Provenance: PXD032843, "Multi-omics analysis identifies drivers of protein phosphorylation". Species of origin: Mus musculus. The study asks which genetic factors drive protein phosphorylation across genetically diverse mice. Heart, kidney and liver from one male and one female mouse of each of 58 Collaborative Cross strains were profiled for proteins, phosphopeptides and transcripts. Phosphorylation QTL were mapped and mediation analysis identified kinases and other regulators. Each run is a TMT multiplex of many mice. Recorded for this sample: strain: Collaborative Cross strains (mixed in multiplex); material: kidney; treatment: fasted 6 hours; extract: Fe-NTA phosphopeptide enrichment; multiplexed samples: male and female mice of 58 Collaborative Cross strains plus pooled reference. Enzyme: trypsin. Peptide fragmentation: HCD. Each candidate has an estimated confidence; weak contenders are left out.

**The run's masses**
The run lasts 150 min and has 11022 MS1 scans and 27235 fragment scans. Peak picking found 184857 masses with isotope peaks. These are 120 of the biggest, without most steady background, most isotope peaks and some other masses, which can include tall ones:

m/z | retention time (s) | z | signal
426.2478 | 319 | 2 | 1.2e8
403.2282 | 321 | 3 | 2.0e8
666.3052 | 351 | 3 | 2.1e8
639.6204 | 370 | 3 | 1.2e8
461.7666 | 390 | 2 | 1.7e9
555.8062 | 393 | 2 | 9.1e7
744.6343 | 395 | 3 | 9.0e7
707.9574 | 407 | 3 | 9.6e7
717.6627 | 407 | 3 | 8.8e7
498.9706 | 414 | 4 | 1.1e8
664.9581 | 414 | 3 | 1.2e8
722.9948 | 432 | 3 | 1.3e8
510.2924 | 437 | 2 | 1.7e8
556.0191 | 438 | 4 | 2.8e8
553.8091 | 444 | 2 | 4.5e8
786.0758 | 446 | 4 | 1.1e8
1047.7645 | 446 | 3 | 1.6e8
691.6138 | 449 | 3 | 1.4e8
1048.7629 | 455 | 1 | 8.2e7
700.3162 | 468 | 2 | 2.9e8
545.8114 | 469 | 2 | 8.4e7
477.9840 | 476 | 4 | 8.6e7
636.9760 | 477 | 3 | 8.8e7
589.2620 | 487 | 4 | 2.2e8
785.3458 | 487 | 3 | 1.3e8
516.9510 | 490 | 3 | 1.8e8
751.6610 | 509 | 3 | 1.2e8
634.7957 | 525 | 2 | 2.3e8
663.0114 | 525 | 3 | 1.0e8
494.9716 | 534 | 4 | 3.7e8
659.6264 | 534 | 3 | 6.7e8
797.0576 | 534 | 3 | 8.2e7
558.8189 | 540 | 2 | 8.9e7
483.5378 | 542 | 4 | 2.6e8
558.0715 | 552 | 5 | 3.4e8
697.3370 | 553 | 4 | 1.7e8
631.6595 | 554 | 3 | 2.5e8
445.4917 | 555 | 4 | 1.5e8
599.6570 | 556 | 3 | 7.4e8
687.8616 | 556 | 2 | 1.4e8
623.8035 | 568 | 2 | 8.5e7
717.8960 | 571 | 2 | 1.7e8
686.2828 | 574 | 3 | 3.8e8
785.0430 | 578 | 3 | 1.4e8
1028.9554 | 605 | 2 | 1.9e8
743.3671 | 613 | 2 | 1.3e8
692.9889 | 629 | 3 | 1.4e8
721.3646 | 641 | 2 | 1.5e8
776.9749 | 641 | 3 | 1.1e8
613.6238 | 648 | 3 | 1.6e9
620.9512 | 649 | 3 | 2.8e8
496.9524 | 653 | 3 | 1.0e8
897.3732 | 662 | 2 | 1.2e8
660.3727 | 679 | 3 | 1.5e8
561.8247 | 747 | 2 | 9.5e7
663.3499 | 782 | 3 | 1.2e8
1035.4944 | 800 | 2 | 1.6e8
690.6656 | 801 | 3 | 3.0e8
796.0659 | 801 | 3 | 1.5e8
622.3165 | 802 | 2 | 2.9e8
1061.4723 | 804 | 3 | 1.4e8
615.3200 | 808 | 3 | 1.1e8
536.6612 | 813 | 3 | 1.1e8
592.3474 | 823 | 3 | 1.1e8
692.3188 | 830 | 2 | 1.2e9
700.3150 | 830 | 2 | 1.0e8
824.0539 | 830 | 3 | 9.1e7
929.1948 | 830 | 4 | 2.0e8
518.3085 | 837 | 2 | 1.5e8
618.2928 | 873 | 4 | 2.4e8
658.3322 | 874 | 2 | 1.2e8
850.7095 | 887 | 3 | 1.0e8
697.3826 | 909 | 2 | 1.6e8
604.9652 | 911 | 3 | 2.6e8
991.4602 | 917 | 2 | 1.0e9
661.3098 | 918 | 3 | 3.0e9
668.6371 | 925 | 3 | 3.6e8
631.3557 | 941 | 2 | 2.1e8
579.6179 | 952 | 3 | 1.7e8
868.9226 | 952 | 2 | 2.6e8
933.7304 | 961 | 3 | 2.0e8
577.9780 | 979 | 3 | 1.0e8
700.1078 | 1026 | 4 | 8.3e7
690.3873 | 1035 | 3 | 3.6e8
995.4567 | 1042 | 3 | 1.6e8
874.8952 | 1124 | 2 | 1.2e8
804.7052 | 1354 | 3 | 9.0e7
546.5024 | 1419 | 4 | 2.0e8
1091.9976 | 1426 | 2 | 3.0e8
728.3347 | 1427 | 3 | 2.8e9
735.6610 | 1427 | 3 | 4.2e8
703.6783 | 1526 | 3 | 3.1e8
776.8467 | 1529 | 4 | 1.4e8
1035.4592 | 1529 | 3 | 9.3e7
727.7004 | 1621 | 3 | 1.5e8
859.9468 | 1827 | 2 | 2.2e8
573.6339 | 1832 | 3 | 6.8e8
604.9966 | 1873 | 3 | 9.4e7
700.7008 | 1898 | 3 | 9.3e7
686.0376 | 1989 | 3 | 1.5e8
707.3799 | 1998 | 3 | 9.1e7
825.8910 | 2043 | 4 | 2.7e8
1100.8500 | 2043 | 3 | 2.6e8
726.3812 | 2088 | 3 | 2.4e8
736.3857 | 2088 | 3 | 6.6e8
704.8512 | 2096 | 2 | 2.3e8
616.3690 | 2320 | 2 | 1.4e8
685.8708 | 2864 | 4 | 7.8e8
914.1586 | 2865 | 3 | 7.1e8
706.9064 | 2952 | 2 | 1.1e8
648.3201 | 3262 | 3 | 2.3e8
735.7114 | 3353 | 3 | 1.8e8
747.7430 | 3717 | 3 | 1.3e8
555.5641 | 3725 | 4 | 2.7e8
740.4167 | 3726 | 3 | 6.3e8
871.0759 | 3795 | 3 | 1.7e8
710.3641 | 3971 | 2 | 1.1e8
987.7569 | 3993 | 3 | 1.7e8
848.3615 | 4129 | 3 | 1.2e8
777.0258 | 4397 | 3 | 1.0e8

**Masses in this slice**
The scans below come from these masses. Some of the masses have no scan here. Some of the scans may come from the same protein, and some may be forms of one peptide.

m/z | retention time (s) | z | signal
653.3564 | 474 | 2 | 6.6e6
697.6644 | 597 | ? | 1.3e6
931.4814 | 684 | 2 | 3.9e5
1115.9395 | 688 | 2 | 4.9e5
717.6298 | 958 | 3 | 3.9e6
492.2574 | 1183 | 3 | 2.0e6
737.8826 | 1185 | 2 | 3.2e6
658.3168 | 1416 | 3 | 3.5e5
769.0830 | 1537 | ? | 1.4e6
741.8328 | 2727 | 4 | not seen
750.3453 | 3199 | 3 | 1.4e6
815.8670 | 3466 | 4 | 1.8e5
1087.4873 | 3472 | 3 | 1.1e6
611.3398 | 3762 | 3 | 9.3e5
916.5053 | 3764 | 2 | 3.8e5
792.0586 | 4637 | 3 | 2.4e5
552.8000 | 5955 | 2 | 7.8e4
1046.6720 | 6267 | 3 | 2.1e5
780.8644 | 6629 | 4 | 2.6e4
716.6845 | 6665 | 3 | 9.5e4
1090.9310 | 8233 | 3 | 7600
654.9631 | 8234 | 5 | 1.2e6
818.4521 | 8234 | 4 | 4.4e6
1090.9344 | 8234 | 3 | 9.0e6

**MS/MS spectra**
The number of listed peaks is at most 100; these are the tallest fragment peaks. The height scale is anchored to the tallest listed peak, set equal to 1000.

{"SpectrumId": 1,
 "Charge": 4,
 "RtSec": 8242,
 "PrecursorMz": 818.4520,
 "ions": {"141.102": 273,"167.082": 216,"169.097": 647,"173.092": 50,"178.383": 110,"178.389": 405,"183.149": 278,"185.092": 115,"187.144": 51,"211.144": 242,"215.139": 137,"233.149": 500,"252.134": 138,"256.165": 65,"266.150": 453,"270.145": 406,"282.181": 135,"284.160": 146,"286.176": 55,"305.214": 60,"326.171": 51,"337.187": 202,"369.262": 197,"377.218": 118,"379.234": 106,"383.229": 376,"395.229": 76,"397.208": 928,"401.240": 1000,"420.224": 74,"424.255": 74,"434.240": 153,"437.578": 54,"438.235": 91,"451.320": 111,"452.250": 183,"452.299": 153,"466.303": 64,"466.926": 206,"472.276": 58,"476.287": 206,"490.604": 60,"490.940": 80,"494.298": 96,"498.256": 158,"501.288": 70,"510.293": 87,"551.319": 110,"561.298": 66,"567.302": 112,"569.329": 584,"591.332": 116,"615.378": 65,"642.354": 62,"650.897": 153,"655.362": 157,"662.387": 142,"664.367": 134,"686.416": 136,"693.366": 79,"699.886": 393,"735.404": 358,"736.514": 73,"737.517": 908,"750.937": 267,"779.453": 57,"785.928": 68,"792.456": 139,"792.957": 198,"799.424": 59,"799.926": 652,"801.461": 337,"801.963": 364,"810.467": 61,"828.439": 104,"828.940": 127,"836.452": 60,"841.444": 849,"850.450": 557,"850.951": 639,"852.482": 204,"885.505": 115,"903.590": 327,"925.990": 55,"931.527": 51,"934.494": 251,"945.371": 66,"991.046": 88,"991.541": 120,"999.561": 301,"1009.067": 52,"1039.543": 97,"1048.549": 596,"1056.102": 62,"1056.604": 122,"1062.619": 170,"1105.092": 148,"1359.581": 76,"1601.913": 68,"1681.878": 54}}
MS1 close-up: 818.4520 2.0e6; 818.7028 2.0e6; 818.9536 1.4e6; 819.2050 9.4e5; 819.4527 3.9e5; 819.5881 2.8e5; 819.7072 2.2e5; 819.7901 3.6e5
Candidate sequences:
1. [TMTpro]-K[TMTpro]PS[Phospho]PTQAAETPALDLPLPSVPAPATL | near certain
From: Negative elongation factor B (Nelfb, Q8C4Y3)
Annotation: y4 (401.240), internal-PALD (397.208), b1 (737.517), b10-H2O++ (841.444), b9++ (799.926), internal-PA (169.097), b10++ isotope (850.951), b14++ (1048.549), y6 (569.329), b10++ (850.450), y2 (233.149), internal-PAP (266.150), internal-TPA (270.145), b7++ (699.886), y4-H2O (383.229), b10-H3PO4++ isotope (801.963), b8++ (735.404), b10-H3PO4++ (801.461), b3-H3PO4 (903.590), b14-H3PO4++ (999.561), internal-LP-CO (183.149), internal-PA-CO (141.102), b9-H3PO4++ (750.937), b12++ (934.494), internal-LP (211.144), internal-PS-H2O (167.082), y9 (852.482), internal-PAPA (337.187), b1++ (369.262), internal-PSVPA (452.250), y11 (1062.619), b6-H2O++ (655.362), b7-H3PO4++ (650.897), b3-H3PO4++ (452.299), b15++ (1105.092), internal-PSV (284.160), internal-TPA-H2O (252.134), y2-H2O (215.139), b8-H3PO4++ (686.416), internal-PAL (282.181), b6++ (664.367), b15-H3PO4++ isotope (1056.604), b5-H2O++ (591.332), b12-H3PO4++ (885.505), internal-PS (185.092), y6-H2O (551.319), b14-H2O++ (1039.543), internal-PLPSV (494.298), internal-PAPAT (438.235), internal-PALDL (510.293), internal-PLPS (395.229), b3++ (501.288), b10-H3PO4 (1601.913), b6-H3PO4++ (615.378), b15-H3PO4++ (1056.102), tag ion (305.214), y5 (472.276), y3-H2O (286.176), b10-H2O (1681.878), internal-DLP (326.171), internal-AT (173.092)

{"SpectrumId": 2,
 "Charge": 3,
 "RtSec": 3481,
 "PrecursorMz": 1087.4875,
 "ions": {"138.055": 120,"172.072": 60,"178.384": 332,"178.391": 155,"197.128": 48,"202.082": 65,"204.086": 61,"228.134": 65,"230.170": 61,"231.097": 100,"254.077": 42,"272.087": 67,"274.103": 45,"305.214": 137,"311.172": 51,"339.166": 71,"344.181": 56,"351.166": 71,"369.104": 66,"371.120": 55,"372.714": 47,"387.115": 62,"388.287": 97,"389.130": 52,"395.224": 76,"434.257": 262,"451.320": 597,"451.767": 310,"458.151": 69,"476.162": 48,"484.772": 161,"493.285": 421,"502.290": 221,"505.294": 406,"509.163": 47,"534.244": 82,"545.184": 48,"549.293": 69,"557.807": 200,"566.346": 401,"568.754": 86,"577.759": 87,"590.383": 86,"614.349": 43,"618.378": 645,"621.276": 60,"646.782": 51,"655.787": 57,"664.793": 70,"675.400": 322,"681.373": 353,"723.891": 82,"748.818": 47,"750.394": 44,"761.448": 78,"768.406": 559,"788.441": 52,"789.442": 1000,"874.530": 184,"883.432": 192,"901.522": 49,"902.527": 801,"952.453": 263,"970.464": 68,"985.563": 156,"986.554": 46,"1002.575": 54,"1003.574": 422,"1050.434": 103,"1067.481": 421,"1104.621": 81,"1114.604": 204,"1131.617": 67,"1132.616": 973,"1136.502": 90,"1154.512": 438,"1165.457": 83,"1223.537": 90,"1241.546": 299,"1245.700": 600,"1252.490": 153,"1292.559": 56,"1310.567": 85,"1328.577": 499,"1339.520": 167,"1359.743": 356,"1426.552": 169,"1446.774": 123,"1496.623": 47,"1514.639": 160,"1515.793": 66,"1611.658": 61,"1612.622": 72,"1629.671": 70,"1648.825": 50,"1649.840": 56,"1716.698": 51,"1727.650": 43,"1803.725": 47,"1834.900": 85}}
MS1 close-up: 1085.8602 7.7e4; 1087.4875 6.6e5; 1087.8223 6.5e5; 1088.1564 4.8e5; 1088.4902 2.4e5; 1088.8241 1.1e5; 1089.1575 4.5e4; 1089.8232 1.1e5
Candidate sequences:
1. [TMTpro]-EALGNLTELNSSDGESSSDS[Phospho]DSDDK[TMTpro] | near certain
From: Small ribosomal subunit protein mS39 (Ptcd3, Q14C51)
Annotation: b5 (789.442), b8 (1132.616), b6 (902.527), b3 (618.378), b9 (1245.700), y1 (451.320), y4 (768.406), y10-H3PO4 (1328.577), y8-H3PO4 (1154.512), b7 (1003.574), y7-H3PO4 (1067.481), b2 (505.294), y2 (566.346), b10 (1359.743), y3 (681.373), b4 (675.400), y9-H3PO4 (1241.546), y6-H3PO4 (952.453), b1 (434.257), b8-H2O (1114.604), y5 (883.432), a6 (874.530), y10 (1426.552), y9 (1339.520), y12-H3PO4 (1514.639), b7-H2O (985.563), y8 (1252.490), tag ion (305.214), b11 (1446.774), y6 (1050.434), internal-TE (231.097), y8-H3PO4++ (577.759), a3 (590.383), b15 (1834.900), y7 (1165.457), y7-H3PO4++ (534.244), a8 (1104.621), a5 (761.448), y12 (1612.622), y10-H3PO4++ (664.793), y13-H3PO4 (1629.671), b12-H2O (1515.793), internal-NL (228.134), internal-NS (202.082), y9-H3PO4++ (621.276), internal-GN (172.072), b13 isotope (1649.840), internal-LTE (344.181), internal-SDGE (389.130), y14-H3PO4 (1716.698), b13 (1648.825), y15-H3PO4 (1803.725), b7-NH3 (986.554), internal-GES (274.103), y4-H2O (750.394), y13 (1727.650)

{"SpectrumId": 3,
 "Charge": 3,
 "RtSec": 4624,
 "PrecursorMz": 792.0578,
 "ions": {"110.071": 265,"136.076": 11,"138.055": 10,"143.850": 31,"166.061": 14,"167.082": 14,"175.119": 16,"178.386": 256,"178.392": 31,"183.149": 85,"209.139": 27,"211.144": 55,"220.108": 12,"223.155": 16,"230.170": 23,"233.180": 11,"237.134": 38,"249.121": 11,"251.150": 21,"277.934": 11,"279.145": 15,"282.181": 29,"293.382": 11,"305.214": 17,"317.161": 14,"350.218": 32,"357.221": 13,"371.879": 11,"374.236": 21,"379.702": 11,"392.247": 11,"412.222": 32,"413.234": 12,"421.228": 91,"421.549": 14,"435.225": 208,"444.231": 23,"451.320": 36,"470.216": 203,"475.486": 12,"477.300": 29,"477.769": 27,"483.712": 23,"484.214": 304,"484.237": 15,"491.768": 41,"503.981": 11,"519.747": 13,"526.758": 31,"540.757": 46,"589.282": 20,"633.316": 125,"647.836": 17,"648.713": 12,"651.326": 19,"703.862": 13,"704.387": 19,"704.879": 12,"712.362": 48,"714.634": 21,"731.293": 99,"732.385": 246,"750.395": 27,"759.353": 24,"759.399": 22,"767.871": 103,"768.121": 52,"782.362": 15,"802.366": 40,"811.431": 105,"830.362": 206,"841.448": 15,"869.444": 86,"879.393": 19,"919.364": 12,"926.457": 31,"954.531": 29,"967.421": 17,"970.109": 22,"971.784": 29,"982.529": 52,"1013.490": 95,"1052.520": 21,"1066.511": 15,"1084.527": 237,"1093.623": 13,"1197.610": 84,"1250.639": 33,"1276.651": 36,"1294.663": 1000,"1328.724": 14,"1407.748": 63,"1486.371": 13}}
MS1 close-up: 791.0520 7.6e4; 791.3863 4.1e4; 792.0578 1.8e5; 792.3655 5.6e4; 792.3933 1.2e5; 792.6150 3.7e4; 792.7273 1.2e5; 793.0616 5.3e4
Candidate sequences:
1. [TMTpro]-SS[Phospho]GDVHLPIASDVSTFTTR | likely
2. [TMTpro]-S[Phospho]SGDVHLPIASDVSTFTTR | long shot
From: Phosphatidylinositol-binding clathrin assembly protein (Picalm, Q7M6Y3)
Annotation under the best match: y12 (1294.663), b6++ (484.214), imm H (110.071), b5-H3PO4 (732.385), y10 (1084.527), b6-H3PO4++ (435.225), b5 (830.362), b4-H3PO4 (633.316), y7 (811.431), b4 (731.293), y9 (1013.490), b6-H3PO4 (869.444), internal-LP-CO (183.149), y11 (1197.610), y13 (1407.748), internal-LP (211.144), b7-H3PO4 (982.529), y6 (712.362), b7++ (540.757), b7-H3PO4++ (491.768), a5 (802.366), internal-VH (237.134), y12-H2O (1276.651), internal-VHL (350.218), y8 (926.457), internal-PIA (282.181), internal-VH-CO (209.139), p-H3PO4+++ (759.399), internal-HL (251.150), b8++ (589.282), tag ion (305.214), y12++ (647.836), b6 (967.421), internal-HL-CO (223.155), y1 (175.119), internal-PIASD (484.237), y10-H2O (1066.511), b1 (392.247), internal-TF (249.121)

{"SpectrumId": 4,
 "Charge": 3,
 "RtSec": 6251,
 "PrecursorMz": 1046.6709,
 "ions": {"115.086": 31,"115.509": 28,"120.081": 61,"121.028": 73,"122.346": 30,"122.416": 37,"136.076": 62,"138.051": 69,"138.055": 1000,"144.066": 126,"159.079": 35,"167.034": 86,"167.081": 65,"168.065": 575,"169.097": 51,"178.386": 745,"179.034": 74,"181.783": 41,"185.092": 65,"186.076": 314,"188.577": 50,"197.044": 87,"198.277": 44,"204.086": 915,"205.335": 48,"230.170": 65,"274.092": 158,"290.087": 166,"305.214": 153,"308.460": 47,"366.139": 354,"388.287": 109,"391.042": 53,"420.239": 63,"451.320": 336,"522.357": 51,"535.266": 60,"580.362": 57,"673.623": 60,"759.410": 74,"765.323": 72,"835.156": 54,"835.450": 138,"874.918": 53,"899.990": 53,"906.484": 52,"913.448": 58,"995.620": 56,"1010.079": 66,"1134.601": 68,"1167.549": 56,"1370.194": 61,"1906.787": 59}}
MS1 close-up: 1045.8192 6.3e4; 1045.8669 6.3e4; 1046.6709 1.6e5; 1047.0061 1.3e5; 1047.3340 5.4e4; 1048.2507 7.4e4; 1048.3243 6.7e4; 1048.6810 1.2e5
Candidate sequences: no reliable match

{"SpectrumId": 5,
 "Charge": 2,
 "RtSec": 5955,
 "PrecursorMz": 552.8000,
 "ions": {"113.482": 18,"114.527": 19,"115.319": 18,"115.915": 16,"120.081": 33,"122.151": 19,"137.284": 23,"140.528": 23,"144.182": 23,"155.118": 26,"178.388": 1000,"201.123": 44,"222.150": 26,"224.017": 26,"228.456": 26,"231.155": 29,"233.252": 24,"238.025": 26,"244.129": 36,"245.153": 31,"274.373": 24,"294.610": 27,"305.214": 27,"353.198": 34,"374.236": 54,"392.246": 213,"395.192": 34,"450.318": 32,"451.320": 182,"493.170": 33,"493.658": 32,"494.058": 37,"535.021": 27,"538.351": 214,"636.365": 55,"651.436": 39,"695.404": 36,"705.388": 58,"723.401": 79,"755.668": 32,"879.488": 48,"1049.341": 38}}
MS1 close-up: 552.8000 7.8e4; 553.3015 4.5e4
Candidate sequences: none found

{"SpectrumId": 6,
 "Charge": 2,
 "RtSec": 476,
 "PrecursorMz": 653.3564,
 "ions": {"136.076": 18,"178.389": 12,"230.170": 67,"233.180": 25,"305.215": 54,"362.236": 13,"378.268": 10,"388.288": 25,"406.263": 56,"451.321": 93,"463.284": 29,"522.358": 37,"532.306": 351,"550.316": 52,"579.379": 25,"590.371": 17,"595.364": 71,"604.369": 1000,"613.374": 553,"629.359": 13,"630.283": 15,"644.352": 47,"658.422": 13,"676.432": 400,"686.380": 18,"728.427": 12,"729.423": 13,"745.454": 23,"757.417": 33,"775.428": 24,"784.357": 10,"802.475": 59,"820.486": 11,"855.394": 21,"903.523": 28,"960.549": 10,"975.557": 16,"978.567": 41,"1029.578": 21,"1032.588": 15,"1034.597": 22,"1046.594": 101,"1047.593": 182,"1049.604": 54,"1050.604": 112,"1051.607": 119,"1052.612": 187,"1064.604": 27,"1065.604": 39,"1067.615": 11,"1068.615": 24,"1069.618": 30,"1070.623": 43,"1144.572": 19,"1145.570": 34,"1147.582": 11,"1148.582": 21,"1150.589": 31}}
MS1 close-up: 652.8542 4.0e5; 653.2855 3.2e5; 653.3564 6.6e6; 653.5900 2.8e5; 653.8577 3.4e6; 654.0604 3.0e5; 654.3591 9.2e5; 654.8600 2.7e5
Candidate sequences:
1. [TMTpro]-TGS[Phospho]PGAK[TMTpro] | near certain
From: Interferon-induced 35 kDa protein homolog (Ifi35, Q9D8C4)
Annotation: p-H3PO4++ (604.369), y4 (676.432), b3-H3PO4 (532.306), y1 (451.321), y6-H3PO4 (802.475), b1 (406.263), tag ion (305.215), p-H2O++ (644.352), y2 (522.358), b6-H3PO4 (757.417), b2 (463.284), y3 (579.379), y5-H3PO4 (745.454), b6 (855.394), b5-H3PO4 (686.380), b3 (630.283), b4-H3PO4 (629.359), y4-H2O (658.422), a1 (378.268), b5 (784.357)

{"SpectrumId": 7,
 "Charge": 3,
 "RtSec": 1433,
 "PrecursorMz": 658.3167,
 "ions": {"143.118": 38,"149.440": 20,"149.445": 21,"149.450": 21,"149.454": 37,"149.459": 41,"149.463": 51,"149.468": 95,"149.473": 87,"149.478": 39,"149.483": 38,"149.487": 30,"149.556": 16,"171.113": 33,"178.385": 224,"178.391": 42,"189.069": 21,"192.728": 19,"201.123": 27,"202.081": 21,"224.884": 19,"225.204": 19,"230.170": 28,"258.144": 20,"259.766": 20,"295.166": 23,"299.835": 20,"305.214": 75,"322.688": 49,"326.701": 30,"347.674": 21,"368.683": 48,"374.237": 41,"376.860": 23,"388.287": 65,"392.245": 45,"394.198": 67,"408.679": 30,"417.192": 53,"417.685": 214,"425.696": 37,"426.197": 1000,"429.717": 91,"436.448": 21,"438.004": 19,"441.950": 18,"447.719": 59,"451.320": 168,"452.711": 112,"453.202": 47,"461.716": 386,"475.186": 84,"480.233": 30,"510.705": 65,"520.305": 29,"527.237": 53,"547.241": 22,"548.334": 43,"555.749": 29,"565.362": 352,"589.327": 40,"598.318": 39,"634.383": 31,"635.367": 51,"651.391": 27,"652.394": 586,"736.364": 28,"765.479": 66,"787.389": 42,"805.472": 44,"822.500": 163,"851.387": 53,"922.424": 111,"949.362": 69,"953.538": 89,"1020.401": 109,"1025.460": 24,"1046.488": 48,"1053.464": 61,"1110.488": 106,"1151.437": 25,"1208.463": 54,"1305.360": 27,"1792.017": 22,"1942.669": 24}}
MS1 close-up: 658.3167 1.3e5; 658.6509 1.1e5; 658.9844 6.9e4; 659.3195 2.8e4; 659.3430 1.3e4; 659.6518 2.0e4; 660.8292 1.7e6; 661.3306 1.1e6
Candidate sequences:
1. [TMTpro]-SQS[Phospho]M[Oxidation]DAMGLSNK[TMTpro] | very likely
From: Rap1 GTPase-activating protein 1 (Rap1gap, A2ALS5)
Annotation: y3 (652.394), y2 (565.362), y1 (451.320), y5 (822.500), b6-H3PO4 (922.424), b6 (1020.401), b8-H3PO4 (1110.488), y6 (953.538), tag ion (305.214), b5 (949.362), y4 (765.479), b7-H3PO4 (1053.464), b8 (1208.463), b5-H3PO4 (851.387), y3-NH3 (635.367), b1 (392.245), y5-NH3 (805.472), y2-NH3 (548.334), y4-H2O++ (374.237), b3-H3PO4 (589.327), y3-H2O (634.383), y3++ (326.701), b2 (520.305), b4-H3PO4 (736.364), b7 (1151.437), internal-GLS (258.144)

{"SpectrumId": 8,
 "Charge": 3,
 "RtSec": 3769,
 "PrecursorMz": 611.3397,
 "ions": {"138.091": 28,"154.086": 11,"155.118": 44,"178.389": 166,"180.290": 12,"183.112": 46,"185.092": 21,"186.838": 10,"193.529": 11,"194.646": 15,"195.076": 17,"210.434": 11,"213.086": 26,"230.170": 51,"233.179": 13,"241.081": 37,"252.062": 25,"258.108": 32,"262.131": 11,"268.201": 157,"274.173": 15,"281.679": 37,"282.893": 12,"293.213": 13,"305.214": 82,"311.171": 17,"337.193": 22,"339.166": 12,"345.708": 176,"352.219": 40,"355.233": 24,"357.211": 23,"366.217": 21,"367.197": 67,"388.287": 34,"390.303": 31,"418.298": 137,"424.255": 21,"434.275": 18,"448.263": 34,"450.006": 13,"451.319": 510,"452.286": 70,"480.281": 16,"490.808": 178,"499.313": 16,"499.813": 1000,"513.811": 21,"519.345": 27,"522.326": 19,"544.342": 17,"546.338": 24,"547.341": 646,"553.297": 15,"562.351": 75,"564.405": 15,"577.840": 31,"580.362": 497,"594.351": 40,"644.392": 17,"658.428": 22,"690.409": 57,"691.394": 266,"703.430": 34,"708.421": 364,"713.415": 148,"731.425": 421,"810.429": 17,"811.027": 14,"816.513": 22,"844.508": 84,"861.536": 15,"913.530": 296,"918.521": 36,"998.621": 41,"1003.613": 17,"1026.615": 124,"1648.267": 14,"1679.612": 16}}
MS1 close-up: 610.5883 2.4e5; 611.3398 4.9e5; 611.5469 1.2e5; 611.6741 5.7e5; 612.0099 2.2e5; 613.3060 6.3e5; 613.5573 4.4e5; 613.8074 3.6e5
Candidate sequences:
1. [TMTpro]-LEPSLS[Phospho]IQEK[TMTpro] | near certain
From: Myosin XVB (Myo15b, I7HPW8)
Annotation: b2 (547.341), y1 (451.319), y2 (580.362), b4 (731.425), y3 (708.421), b6-H3PO4 (913.530), y3-NH3 (691.394), y3-H2O++ (345.708), b4-H2O (713.415), b1 (418.298), b7-H3PO4 (1026.615), b5 (844.508), tag ion (305.214), y2-H2O (562.351), y3-H2O (690.409), y8-H3PO4++ (594.351), y2-H2O++ (281.679), a4 (703.430), internal-QE (258.108), a1 (390.303), a2 (519.345), a5 (816.513), internal-PS (185.092), b3 (644.392), y6-H3PO4 (1003.613)

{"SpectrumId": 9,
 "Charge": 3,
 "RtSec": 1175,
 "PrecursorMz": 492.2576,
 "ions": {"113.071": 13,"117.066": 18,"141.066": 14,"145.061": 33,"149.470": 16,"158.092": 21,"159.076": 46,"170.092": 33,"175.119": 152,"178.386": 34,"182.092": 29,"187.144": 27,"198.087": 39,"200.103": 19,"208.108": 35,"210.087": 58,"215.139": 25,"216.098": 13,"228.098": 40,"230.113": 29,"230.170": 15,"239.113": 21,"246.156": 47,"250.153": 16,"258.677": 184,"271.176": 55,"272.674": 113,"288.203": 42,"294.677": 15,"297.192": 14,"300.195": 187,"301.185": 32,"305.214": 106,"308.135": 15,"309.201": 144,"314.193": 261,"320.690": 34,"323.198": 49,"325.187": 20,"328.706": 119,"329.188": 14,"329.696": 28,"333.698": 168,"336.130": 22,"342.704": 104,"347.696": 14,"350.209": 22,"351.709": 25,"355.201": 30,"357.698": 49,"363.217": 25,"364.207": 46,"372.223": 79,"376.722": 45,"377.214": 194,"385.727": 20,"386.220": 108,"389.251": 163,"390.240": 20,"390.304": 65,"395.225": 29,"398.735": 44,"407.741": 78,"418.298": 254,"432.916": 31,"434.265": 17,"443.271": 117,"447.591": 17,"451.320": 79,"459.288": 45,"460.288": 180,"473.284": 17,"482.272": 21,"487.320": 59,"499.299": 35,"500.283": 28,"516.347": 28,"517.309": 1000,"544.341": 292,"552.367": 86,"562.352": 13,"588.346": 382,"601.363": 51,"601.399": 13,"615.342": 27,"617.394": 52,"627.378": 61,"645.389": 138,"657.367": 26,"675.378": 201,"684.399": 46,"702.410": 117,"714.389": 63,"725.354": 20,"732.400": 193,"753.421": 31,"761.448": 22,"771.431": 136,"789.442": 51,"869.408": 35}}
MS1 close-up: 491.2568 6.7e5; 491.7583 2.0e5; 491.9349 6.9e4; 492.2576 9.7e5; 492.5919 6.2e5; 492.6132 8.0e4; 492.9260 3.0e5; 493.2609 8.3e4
Candidate sequences:
1. [TMTpro]-LS[Phospho]GTGSAGATIR | near certain
From: Phosphoglucomutase-1 (Pgm1, Q9D0F9)
Annotation: y5 (517.309), y6 (588.346), b3-H3PO4 (544.341), b1 (418.298), y7 (675.378), y8 (732.400), y4 (460.288), y3 (389.251), y1 (175.119), b4-H3PO4 (645.389), b5-H3PO4 (702.410), tag ion (305.214), y3-NH3 (372.223), a1 (390.304), y8-H2O (714.389), b2-H3PO4 (487.320), y2-NH3 (271.176), b6-H3PO4 (789.442), y8-H2O++ (357.698), internal-GT (159.076), y2 (288.203), internal-GTG-H2O (198.087), y5-H2O (499.299), b6-H2O (869.408), internal-GS (145.061), internal-GAT (230.113), y5-NH3 (500.283), internal-TI-CO (187.144), y7-H2O (657.367), internal-TI (215.139), y1-NH3 (158.092), b4-H2O (725.354), internal-AGA (200.103), internal-GS-CO (117.066), y5-H2O++ (250.153), y6++ (294.677), internal-GT-H2O (141.066), y7-H2O++ (329.188), internal-GTG (216.098)

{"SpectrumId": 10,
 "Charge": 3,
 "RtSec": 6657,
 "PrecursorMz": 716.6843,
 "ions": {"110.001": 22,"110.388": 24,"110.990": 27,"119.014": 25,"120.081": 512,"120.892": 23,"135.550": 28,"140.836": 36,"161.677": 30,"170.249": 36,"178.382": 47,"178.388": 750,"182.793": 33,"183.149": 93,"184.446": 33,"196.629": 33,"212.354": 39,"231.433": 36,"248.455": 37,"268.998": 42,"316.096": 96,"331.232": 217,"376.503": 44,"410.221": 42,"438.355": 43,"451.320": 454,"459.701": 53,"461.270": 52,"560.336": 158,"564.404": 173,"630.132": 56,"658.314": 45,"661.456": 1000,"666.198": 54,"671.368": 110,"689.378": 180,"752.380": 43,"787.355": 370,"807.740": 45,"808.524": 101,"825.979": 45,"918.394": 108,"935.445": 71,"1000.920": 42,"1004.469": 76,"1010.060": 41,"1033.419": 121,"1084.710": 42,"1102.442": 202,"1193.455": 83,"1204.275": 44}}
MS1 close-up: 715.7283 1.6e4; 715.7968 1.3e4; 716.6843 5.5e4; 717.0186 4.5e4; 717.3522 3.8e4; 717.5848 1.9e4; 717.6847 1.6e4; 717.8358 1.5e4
Candidate sequences:
1. [TMTpro]-SS[Phospho]VEMDC[Carbamidomethyl]FFPLK[TMTpro] | likely
2. [TMTpro]-S[Phospho]SVEMDC[Carbamidomethyl]FFPLK[TMTpro] | long shot
From: Kalirin (Kalrn, A2CG49)
Annotation under the best match: y3 (661.456), imm F (120.081), y1 (451.320), b4 (787.355), y3++ (331.232), b4-H3PO4 (689.378), y2 (564.404), b3-H3PO4 (560.336), b6 (1033.419), b5 (918.394), y4 (808.524), b7 (1193.455), b6-H3PO4 (935.445), b2-H3PO4 (461.270), b3 (658.314)

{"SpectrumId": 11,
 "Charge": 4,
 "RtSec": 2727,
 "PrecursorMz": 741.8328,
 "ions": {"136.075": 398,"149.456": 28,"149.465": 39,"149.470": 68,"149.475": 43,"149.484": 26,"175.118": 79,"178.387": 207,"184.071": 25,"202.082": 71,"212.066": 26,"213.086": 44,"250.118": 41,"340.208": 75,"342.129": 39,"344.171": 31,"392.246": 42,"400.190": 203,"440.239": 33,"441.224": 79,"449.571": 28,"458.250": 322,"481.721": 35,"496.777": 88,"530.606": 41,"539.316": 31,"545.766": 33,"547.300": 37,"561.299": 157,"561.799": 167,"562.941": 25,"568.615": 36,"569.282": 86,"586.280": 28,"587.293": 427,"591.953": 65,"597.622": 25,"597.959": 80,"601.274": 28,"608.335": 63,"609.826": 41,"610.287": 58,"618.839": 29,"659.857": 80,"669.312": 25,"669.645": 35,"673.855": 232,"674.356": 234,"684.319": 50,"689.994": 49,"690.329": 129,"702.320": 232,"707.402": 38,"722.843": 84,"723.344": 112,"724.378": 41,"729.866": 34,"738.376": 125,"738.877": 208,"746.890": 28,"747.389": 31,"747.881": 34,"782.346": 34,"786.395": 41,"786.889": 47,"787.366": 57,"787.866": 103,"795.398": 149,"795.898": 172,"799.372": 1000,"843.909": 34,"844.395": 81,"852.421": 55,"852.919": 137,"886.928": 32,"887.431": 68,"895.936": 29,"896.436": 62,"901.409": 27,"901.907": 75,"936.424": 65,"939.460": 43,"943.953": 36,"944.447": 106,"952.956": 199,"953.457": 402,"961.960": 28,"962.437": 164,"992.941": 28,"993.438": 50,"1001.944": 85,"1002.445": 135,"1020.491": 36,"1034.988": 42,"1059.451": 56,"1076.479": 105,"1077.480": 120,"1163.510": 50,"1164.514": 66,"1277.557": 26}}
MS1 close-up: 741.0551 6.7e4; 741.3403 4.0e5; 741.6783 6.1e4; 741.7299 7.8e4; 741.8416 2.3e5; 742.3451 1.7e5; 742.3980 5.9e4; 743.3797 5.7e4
Candidate sequences:
1. [TMTpro]-SFS[Phospho]VEREPQENNSNYPDEPWR | near certain
From: RalBP1-associated Eps domain-containing protein 2 (Reps2, Q80XA6)
Annotation: y6 (799.372), y4 (587.293), b14-H3PO4++ isotope (953.457), imm Y (136.075), y3 (458.250), b9-H3PO4++ isotope (674.356), b9-H3PO4++ (673.855), y5 (702.320), b10-H3PO4++ isotope (738.877), y6++ (400.190), b14-H3PO4++ (952.956), b11-H3PO4++ isotope (795.898), b7-H3PO4++ isotope (561.799), y7 (962.437), b7-H3PO4++ (561.299), b11-H3PO4++ (795.398), b14++ isotope (1002.445), b10-H3PO4++ (738.376), y8 isotope (1077.480), b9++ isotope (723.344), y8 (1076.479), b10++ isotope (787.866), b6-H3PO4++ (496.777), y4-H2O (569.282), b14++ (1001.944), b9++ (722.843), y1 (175.118), y3-NH3 (441.224), internal-NS (202.082), y19-H3PO4++ (1164.514), b3-H3PO4 (608.335), b13-H3PO4++ isotope (896.436), b7++ (610.287), b10++ (787.366), y8-NH3 (1059.451), b12-H3PO4++ (852.421), b14-NH3++ (993.438), y9 (1163.510), internal-PD (213.086), b1 (392.246), b8-H3PO4++ (609.826), internal-PDE (342.129), b4-H3PO4 (707.402), y7++ (481.721), y6-NH3 (782.346), y3-H2O (440.239), b6++ (545.766), b2 (539.316), y2-NH3 (344.171), b13-H3PO4++ (895.936), b14-H2O++ (992.941), b12++ (901.409), y10 (1277.557), internal-NS-H2O (184.071)

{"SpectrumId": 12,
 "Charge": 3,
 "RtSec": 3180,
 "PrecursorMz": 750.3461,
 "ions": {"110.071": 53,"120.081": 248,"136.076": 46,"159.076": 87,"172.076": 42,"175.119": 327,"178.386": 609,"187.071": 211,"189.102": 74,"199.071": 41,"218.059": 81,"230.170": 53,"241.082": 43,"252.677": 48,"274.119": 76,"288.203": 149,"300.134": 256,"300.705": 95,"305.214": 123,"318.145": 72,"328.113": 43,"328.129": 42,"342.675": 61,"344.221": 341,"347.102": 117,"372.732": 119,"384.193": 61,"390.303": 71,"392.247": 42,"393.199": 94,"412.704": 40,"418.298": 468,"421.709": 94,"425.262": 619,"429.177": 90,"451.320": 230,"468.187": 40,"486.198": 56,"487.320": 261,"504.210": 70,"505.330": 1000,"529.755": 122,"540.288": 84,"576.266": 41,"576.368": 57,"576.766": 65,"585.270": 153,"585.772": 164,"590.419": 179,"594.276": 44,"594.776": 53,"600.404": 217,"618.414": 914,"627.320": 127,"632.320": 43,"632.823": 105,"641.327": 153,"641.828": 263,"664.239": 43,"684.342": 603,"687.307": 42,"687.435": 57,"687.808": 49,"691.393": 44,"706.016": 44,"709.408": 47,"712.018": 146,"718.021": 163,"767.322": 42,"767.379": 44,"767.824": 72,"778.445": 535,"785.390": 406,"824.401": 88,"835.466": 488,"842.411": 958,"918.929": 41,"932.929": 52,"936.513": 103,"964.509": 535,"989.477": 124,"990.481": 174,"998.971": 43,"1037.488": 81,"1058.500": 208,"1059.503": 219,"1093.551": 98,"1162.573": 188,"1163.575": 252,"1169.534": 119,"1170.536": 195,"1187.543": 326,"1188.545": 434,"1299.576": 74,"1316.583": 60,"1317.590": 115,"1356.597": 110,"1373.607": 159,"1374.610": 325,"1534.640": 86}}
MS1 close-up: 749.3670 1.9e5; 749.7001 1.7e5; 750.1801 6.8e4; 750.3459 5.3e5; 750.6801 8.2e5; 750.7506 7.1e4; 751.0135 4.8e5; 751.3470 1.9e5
Candidate sequences:
1. [TMTpro]-LSLC[Carbamidomethyl]GEES[Phospho]FGTGSDHIR | near certain
From: Phosphoglucomutase-1 (Pgm1, Q9D0F9)
Annotation: b2 (505.330), y8 (842.411), b3 (618.414), y3 (425.262), y6 (684.342), b4 (778.445), b6 (964.509), b5 (835.466), b1 (418.298), y11-H3PO4 isotope (1188.545), y7 (785.390), y1 (175.119), y11-H3PO4 (1187.543), b2-H2O (487.320), b8-H3PO4 isotope (1163.575), imm F (120.081), y10-H3PO4 isotope (1059.503), b3-H2O (600.404), internal-GE (187.071), y10-H3PO4 (1058.500), b8-H3PO4 (1162.573), a3 (590.419), y13-H3PO4 (1373.607), y2 (288.203), y5 (627.320), y9 (989.477), tag ion (305.214), y10-H3PO4++ (529.755), internal-C[Carbamidomethyl]GE (347.102), a6 (936.513), b7 (1093.551), y7++ (393.199), y8++ (421.709), y8-H2O (824.401), internal-GT (159.076), y4 (540.288), internal-C[Carbamidomethyl]G (218.059), internal-LC[Carbamidomethyl] (274.119), y14-H3PO4++ isotope (767.824), a1 (390.303), y6++ (342.675), y7-H2O++ (384.193), y12-H3PO4 (1316.583), y11-H3PO4++ isotope (594.776), imm H (110.071), y13-H3PO4++ isotope (687.808), y7-H2O (767.379), y11-H3PO4++ (594.276), y14-H3PO4++ (767.322), y13-H3PO4++ (687.307), y8-H2O++ (412.704)

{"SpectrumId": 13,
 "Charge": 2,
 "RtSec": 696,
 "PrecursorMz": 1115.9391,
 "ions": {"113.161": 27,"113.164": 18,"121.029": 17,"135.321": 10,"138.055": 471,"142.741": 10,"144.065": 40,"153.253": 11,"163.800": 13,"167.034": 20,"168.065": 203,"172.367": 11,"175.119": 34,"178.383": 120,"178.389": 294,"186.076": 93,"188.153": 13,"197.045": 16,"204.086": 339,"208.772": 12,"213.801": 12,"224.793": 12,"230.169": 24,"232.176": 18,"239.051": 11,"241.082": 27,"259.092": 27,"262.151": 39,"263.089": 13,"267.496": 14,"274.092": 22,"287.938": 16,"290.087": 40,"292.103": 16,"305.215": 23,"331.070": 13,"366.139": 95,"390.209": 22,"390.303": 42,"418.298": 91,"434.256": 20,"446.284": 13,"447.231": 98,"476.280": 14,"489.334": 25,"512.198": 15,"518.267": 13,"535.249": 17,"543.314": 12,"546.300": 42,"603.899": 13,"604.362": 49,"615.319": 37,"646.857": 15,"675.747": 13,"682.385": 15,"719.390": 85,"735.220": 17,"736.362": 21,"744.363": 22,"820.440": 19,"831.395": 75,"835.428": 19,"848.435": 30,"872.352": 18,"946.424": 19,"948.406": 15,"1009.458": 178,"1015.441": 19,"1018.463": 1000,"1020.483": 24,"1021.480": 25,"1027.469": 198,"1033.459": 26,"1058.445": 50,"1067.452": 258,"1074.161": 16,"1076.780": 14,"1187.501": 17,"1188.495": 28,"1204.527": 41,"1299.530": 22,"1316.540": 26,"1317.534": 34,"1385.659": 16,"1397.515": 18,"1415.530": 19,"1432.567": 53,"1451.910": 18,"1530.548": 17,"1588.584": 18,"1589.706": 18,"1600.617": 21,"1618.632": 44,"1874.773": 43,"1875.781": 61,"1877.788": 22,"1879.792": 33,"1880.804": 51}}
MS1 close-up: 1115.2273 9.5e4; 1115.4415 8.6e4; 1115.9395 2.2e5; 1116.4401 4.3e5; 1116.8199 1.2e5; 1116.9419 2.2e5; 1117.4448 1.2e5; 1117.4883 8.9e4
Candidate sequences:
1. [TMTpro]-LADDEGDS[Phospho]DSES[Phospho]VGQSR | likely
2. [TMTpro]-LADDEGDS[Phospho]DS[Phospho]ESVGQSR | long shot
From: Tyrosine-protein kinase BAZ1B (Baz1b, Q9Z277)
Annotation under the best match: y4 (447.231), b1 (418.298), b4 (719.390), y8-H3PO4 (831.395), b3 (604.362), a1 (390.303), y5 (546.300), b9-H3PO4 (1204.527), y2 (262.151), y6-H3PO4 (615.319), y1 (175.119), b5 (848.435), b2 (489.334), b7 isotope (1021.480), b7 (1020.483), tag ion (305.215), y7-H3PO4 (744.363), y3 (390.209), a5 (820.440), y9-H3PO4 (946.424)

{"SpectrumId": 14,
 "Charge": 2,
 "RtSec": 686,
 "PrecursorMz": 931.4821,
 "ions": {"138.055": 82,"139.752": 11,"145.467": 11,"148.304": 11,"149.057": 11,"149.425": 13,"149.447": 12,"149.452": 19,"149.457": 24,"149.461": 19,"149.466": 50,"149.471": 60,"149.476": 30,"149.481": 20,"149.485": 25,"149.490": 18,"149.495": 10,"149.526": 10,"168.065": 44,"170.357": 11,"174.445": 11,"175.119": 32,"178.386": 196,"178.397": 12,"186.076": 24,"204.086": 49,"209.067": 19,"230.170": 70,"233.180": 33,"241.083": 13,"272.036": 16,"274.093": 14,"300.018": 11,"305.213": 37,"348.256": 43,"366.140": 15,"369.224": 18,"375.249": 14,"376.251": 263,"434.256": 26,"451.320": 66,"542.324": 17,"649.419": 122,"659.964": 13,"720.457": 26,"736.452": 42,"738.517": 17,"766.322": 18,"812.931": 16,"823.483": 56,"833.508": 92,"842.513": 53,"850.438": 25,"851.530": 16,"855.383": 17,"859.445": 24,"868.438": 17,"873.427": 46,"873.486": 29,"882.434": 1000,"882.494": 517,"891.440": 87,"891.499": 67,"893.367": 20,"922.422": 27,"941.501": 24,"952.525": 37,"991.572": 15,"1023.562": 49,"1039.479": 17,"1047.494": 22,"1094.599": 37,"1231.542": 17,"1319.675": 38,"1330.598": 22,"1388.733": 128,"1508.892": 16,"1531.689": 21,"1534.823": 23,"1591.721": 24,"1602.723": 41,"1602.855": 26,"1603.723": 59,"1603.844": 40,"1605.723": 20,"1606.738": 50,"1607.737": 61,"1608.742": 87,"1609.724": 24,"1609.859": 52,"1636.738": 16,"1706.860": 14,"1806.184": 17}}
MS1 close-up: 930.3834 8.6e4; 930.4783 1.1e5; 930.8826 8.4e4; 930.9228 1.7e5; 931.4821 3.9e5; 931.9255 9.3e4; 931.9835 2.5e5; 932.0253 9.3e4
Candidate sequences:
1. [TMTpro]-APS[Phospho]QAAESSPTK[TMTpro] | near certain
From: RalBP1-associated Eps domain-containing protein 2 (Reps2, Q80XA6)
Annotation: p-H3PO4++ (882.494), b1 (376.251), y11-H3PO4 (1388.733), y3 (649.419), y1 (451.320), y5 (823.483), y7 (1023.562), a1 (348.256), y4 (736.452), y6 (952.525), y8 (1094.599), tag ion (305.213), b7-H3PO4 (941.501), b7 (1039.479), b3-H3PO4 (542.324)

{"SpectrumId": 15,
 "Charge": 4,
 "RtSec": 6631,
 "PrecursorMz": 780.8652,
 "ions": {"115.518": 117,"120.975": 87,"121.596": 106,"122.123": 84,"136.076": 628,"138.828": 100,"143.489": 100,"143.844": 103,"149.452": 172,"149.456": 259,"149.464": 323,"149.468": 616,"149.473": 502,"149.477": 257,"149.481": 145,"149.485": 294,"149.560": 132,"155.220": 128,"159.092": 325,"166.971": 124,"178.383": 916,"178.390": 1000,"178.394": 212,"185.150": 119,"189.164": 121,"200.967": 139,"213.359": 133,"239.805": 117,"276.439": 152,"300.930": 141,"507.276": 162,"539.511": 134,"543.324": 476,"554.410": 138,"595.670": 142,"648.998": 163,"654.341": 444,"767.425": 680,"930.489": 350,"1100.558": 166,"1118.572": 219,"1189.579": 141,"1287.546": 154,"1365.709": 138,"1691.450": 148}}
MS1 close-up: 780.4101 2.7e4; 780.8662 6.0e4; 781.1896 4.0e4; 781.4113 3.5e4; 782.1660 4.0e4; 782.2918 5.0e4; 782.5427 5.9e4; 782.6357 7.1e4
Candidate sequences:
1. [TMTpro]-DSFLYSTWLDDSVSTTSGGSS[Phospho]PGLTR | toss-up
2. [TMTpro]-DSFLYSTWLDDSVSTTS[Phospho]GGSSPGLTR | long shot
3. [TMTpro]-DSFLYSTWLDDSVSTTSGGS[Phospho]SPGLTR | long shot
4. [TMTpro]-DSFLYSTWLDDSVS[Phospho]TTSGGSSPGLTR | long shot
From: Rap1 GTPase-activating protein 1 (Rap1gap, A2ALS5), if the peptide is right
Annotation under the best match: b4 (767.425), imm Y (136.076), y5 (543.324), b3 (654.341), b5 (930.489), imm W (159.092), b7 (1118.572), b7-H2O (1100.558), b2 (507.276), y13 (1287.546), y13-H3PO4 (1189.579)

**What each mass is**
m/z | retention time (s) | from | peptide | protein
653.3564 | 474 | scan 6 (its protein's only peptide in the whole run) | [TMTpro]-TGS[Phospho]PGAK[TMTpro] | Ifi35 (rests on one peptide)
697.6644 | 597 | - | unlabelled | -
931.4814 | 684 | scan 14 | [TMTpro]-APS[Phospho]QAAESSPTK[TMTpro] | Reps2
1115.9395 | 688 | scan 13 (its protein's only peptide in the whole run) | [TMTpro]-LADDEGDS[Phospho]DSES[Phospho]VGQSR (site uncertain) | Baz1b (rests on one peptide)
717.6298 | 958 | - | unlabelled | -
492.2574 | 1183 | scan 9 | [TMTpro]-LS[Phospho]GTGSAGATIR | Pgm1
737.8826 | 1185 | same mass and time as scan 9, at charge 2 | [TMTpro]-LS[Phospho]GTGSAGATIR | Pgm1
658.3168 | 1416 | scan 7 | [TMTpro]-SQS[Phospho]M[Oxidation]DAMGLSNK[TMTpro] | Rap1gap
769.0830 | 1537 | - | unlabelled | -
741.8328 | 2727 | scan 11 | [TMTpro]-SFS[Phospho]VEREPQENNSNYPDEPWR | Reps2
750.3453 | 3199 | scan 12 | [TMTpro]-LSLC[Carbamidomethyl]GEES[Phospho]FGTGSDHIR | Pgm1
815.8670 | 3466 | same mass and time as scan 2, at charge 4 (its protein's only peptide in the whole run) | [TMTpro]-EALGNLTELNSSDGESSSDS[Phospho]DSDDK[TMTpro] | Ptcd3 (rests on one peptide)
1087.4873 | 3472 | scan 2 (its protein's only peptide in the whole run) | [TMTpro]-EALGNLTELNSSDGESSSDS[Phospho]DSDDK[TMTpro] | Ptcd3 (rests on one peptide)
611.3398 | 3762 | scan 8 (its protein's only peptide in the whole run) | [TMTpro]-LEPSLS[Phospho]IQEK[TMTpro] | Myo15b (rests on one peptide)
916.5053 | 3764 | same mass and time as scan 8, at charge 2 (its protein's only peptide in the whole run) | [TMTpro]-LEPSLS[Phospho]IQEK[TMTpro] | Myo15b (rests on one peptide)
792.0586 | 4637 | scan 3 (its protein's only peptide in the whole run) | [TMTpro]-SS[Phospho]GDVHLPIASDVSTFTTR (site uncertain) | Picalm (rests on one peptide)
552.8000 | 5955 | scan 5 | unlabelled | -
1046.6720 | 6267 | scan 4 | unlabelled | -
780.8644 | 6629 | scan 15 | [TMTpro]-DSFLYSTWLDDSVSTTSGGSS[Phospho]PGLTR (only a guess) | Rap1gap, if the peptide is right
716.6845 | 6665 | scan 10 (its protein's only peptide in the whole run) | [TMTpro]-SS[Phospho]VEMDC[Carbamidomethyl]FFPLK[TMTpro] (site uncertain) | Kalrn (rests on one peptide)
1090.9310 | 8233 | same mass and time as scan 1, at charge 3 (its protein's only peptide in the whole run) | [TMTpro]-K[TMTpro]PS[Phospho]PTQAAETPALDLPLPSVPAPATL | Nelfb (rests on one peptide)
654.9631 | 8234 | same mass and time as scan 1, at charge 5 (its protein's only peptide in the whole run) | [TMTpro]-K[TMTpro]PS[Phospho]PTQAAETPALDLPLPSVPAPATL | Nelfb (rests on one peptide)
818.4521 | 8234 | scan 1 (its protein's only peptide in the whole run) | [TMTpro]-K[TMTpro]PS[Phospho]PTQAAETPALDLPLPSVPAPATL | Nelfb (rests on one peptide)
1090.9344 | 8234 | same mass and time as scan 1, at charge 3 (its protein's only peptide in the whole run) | [TMTpro]-K[TMTpro]PS[Phospho]PTQAAETPALDLPLPSVPAPATL | Nelfb (rests on one peptide)

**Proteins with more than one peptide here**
- Scans 9 and 12: 2 peptides of Phosphoglucomutase-1 (Pgm1, Q9D0F9). These scans cover residues 371-387 and 504-515 of its 562 residues.
- Scans 11 and 14: 2 peptides of RalBP1-associated Eps domain-containing protein 2 (Reps2, Q80XA6). These scans cover residues 243-263 and 529-540 of its 647 residues.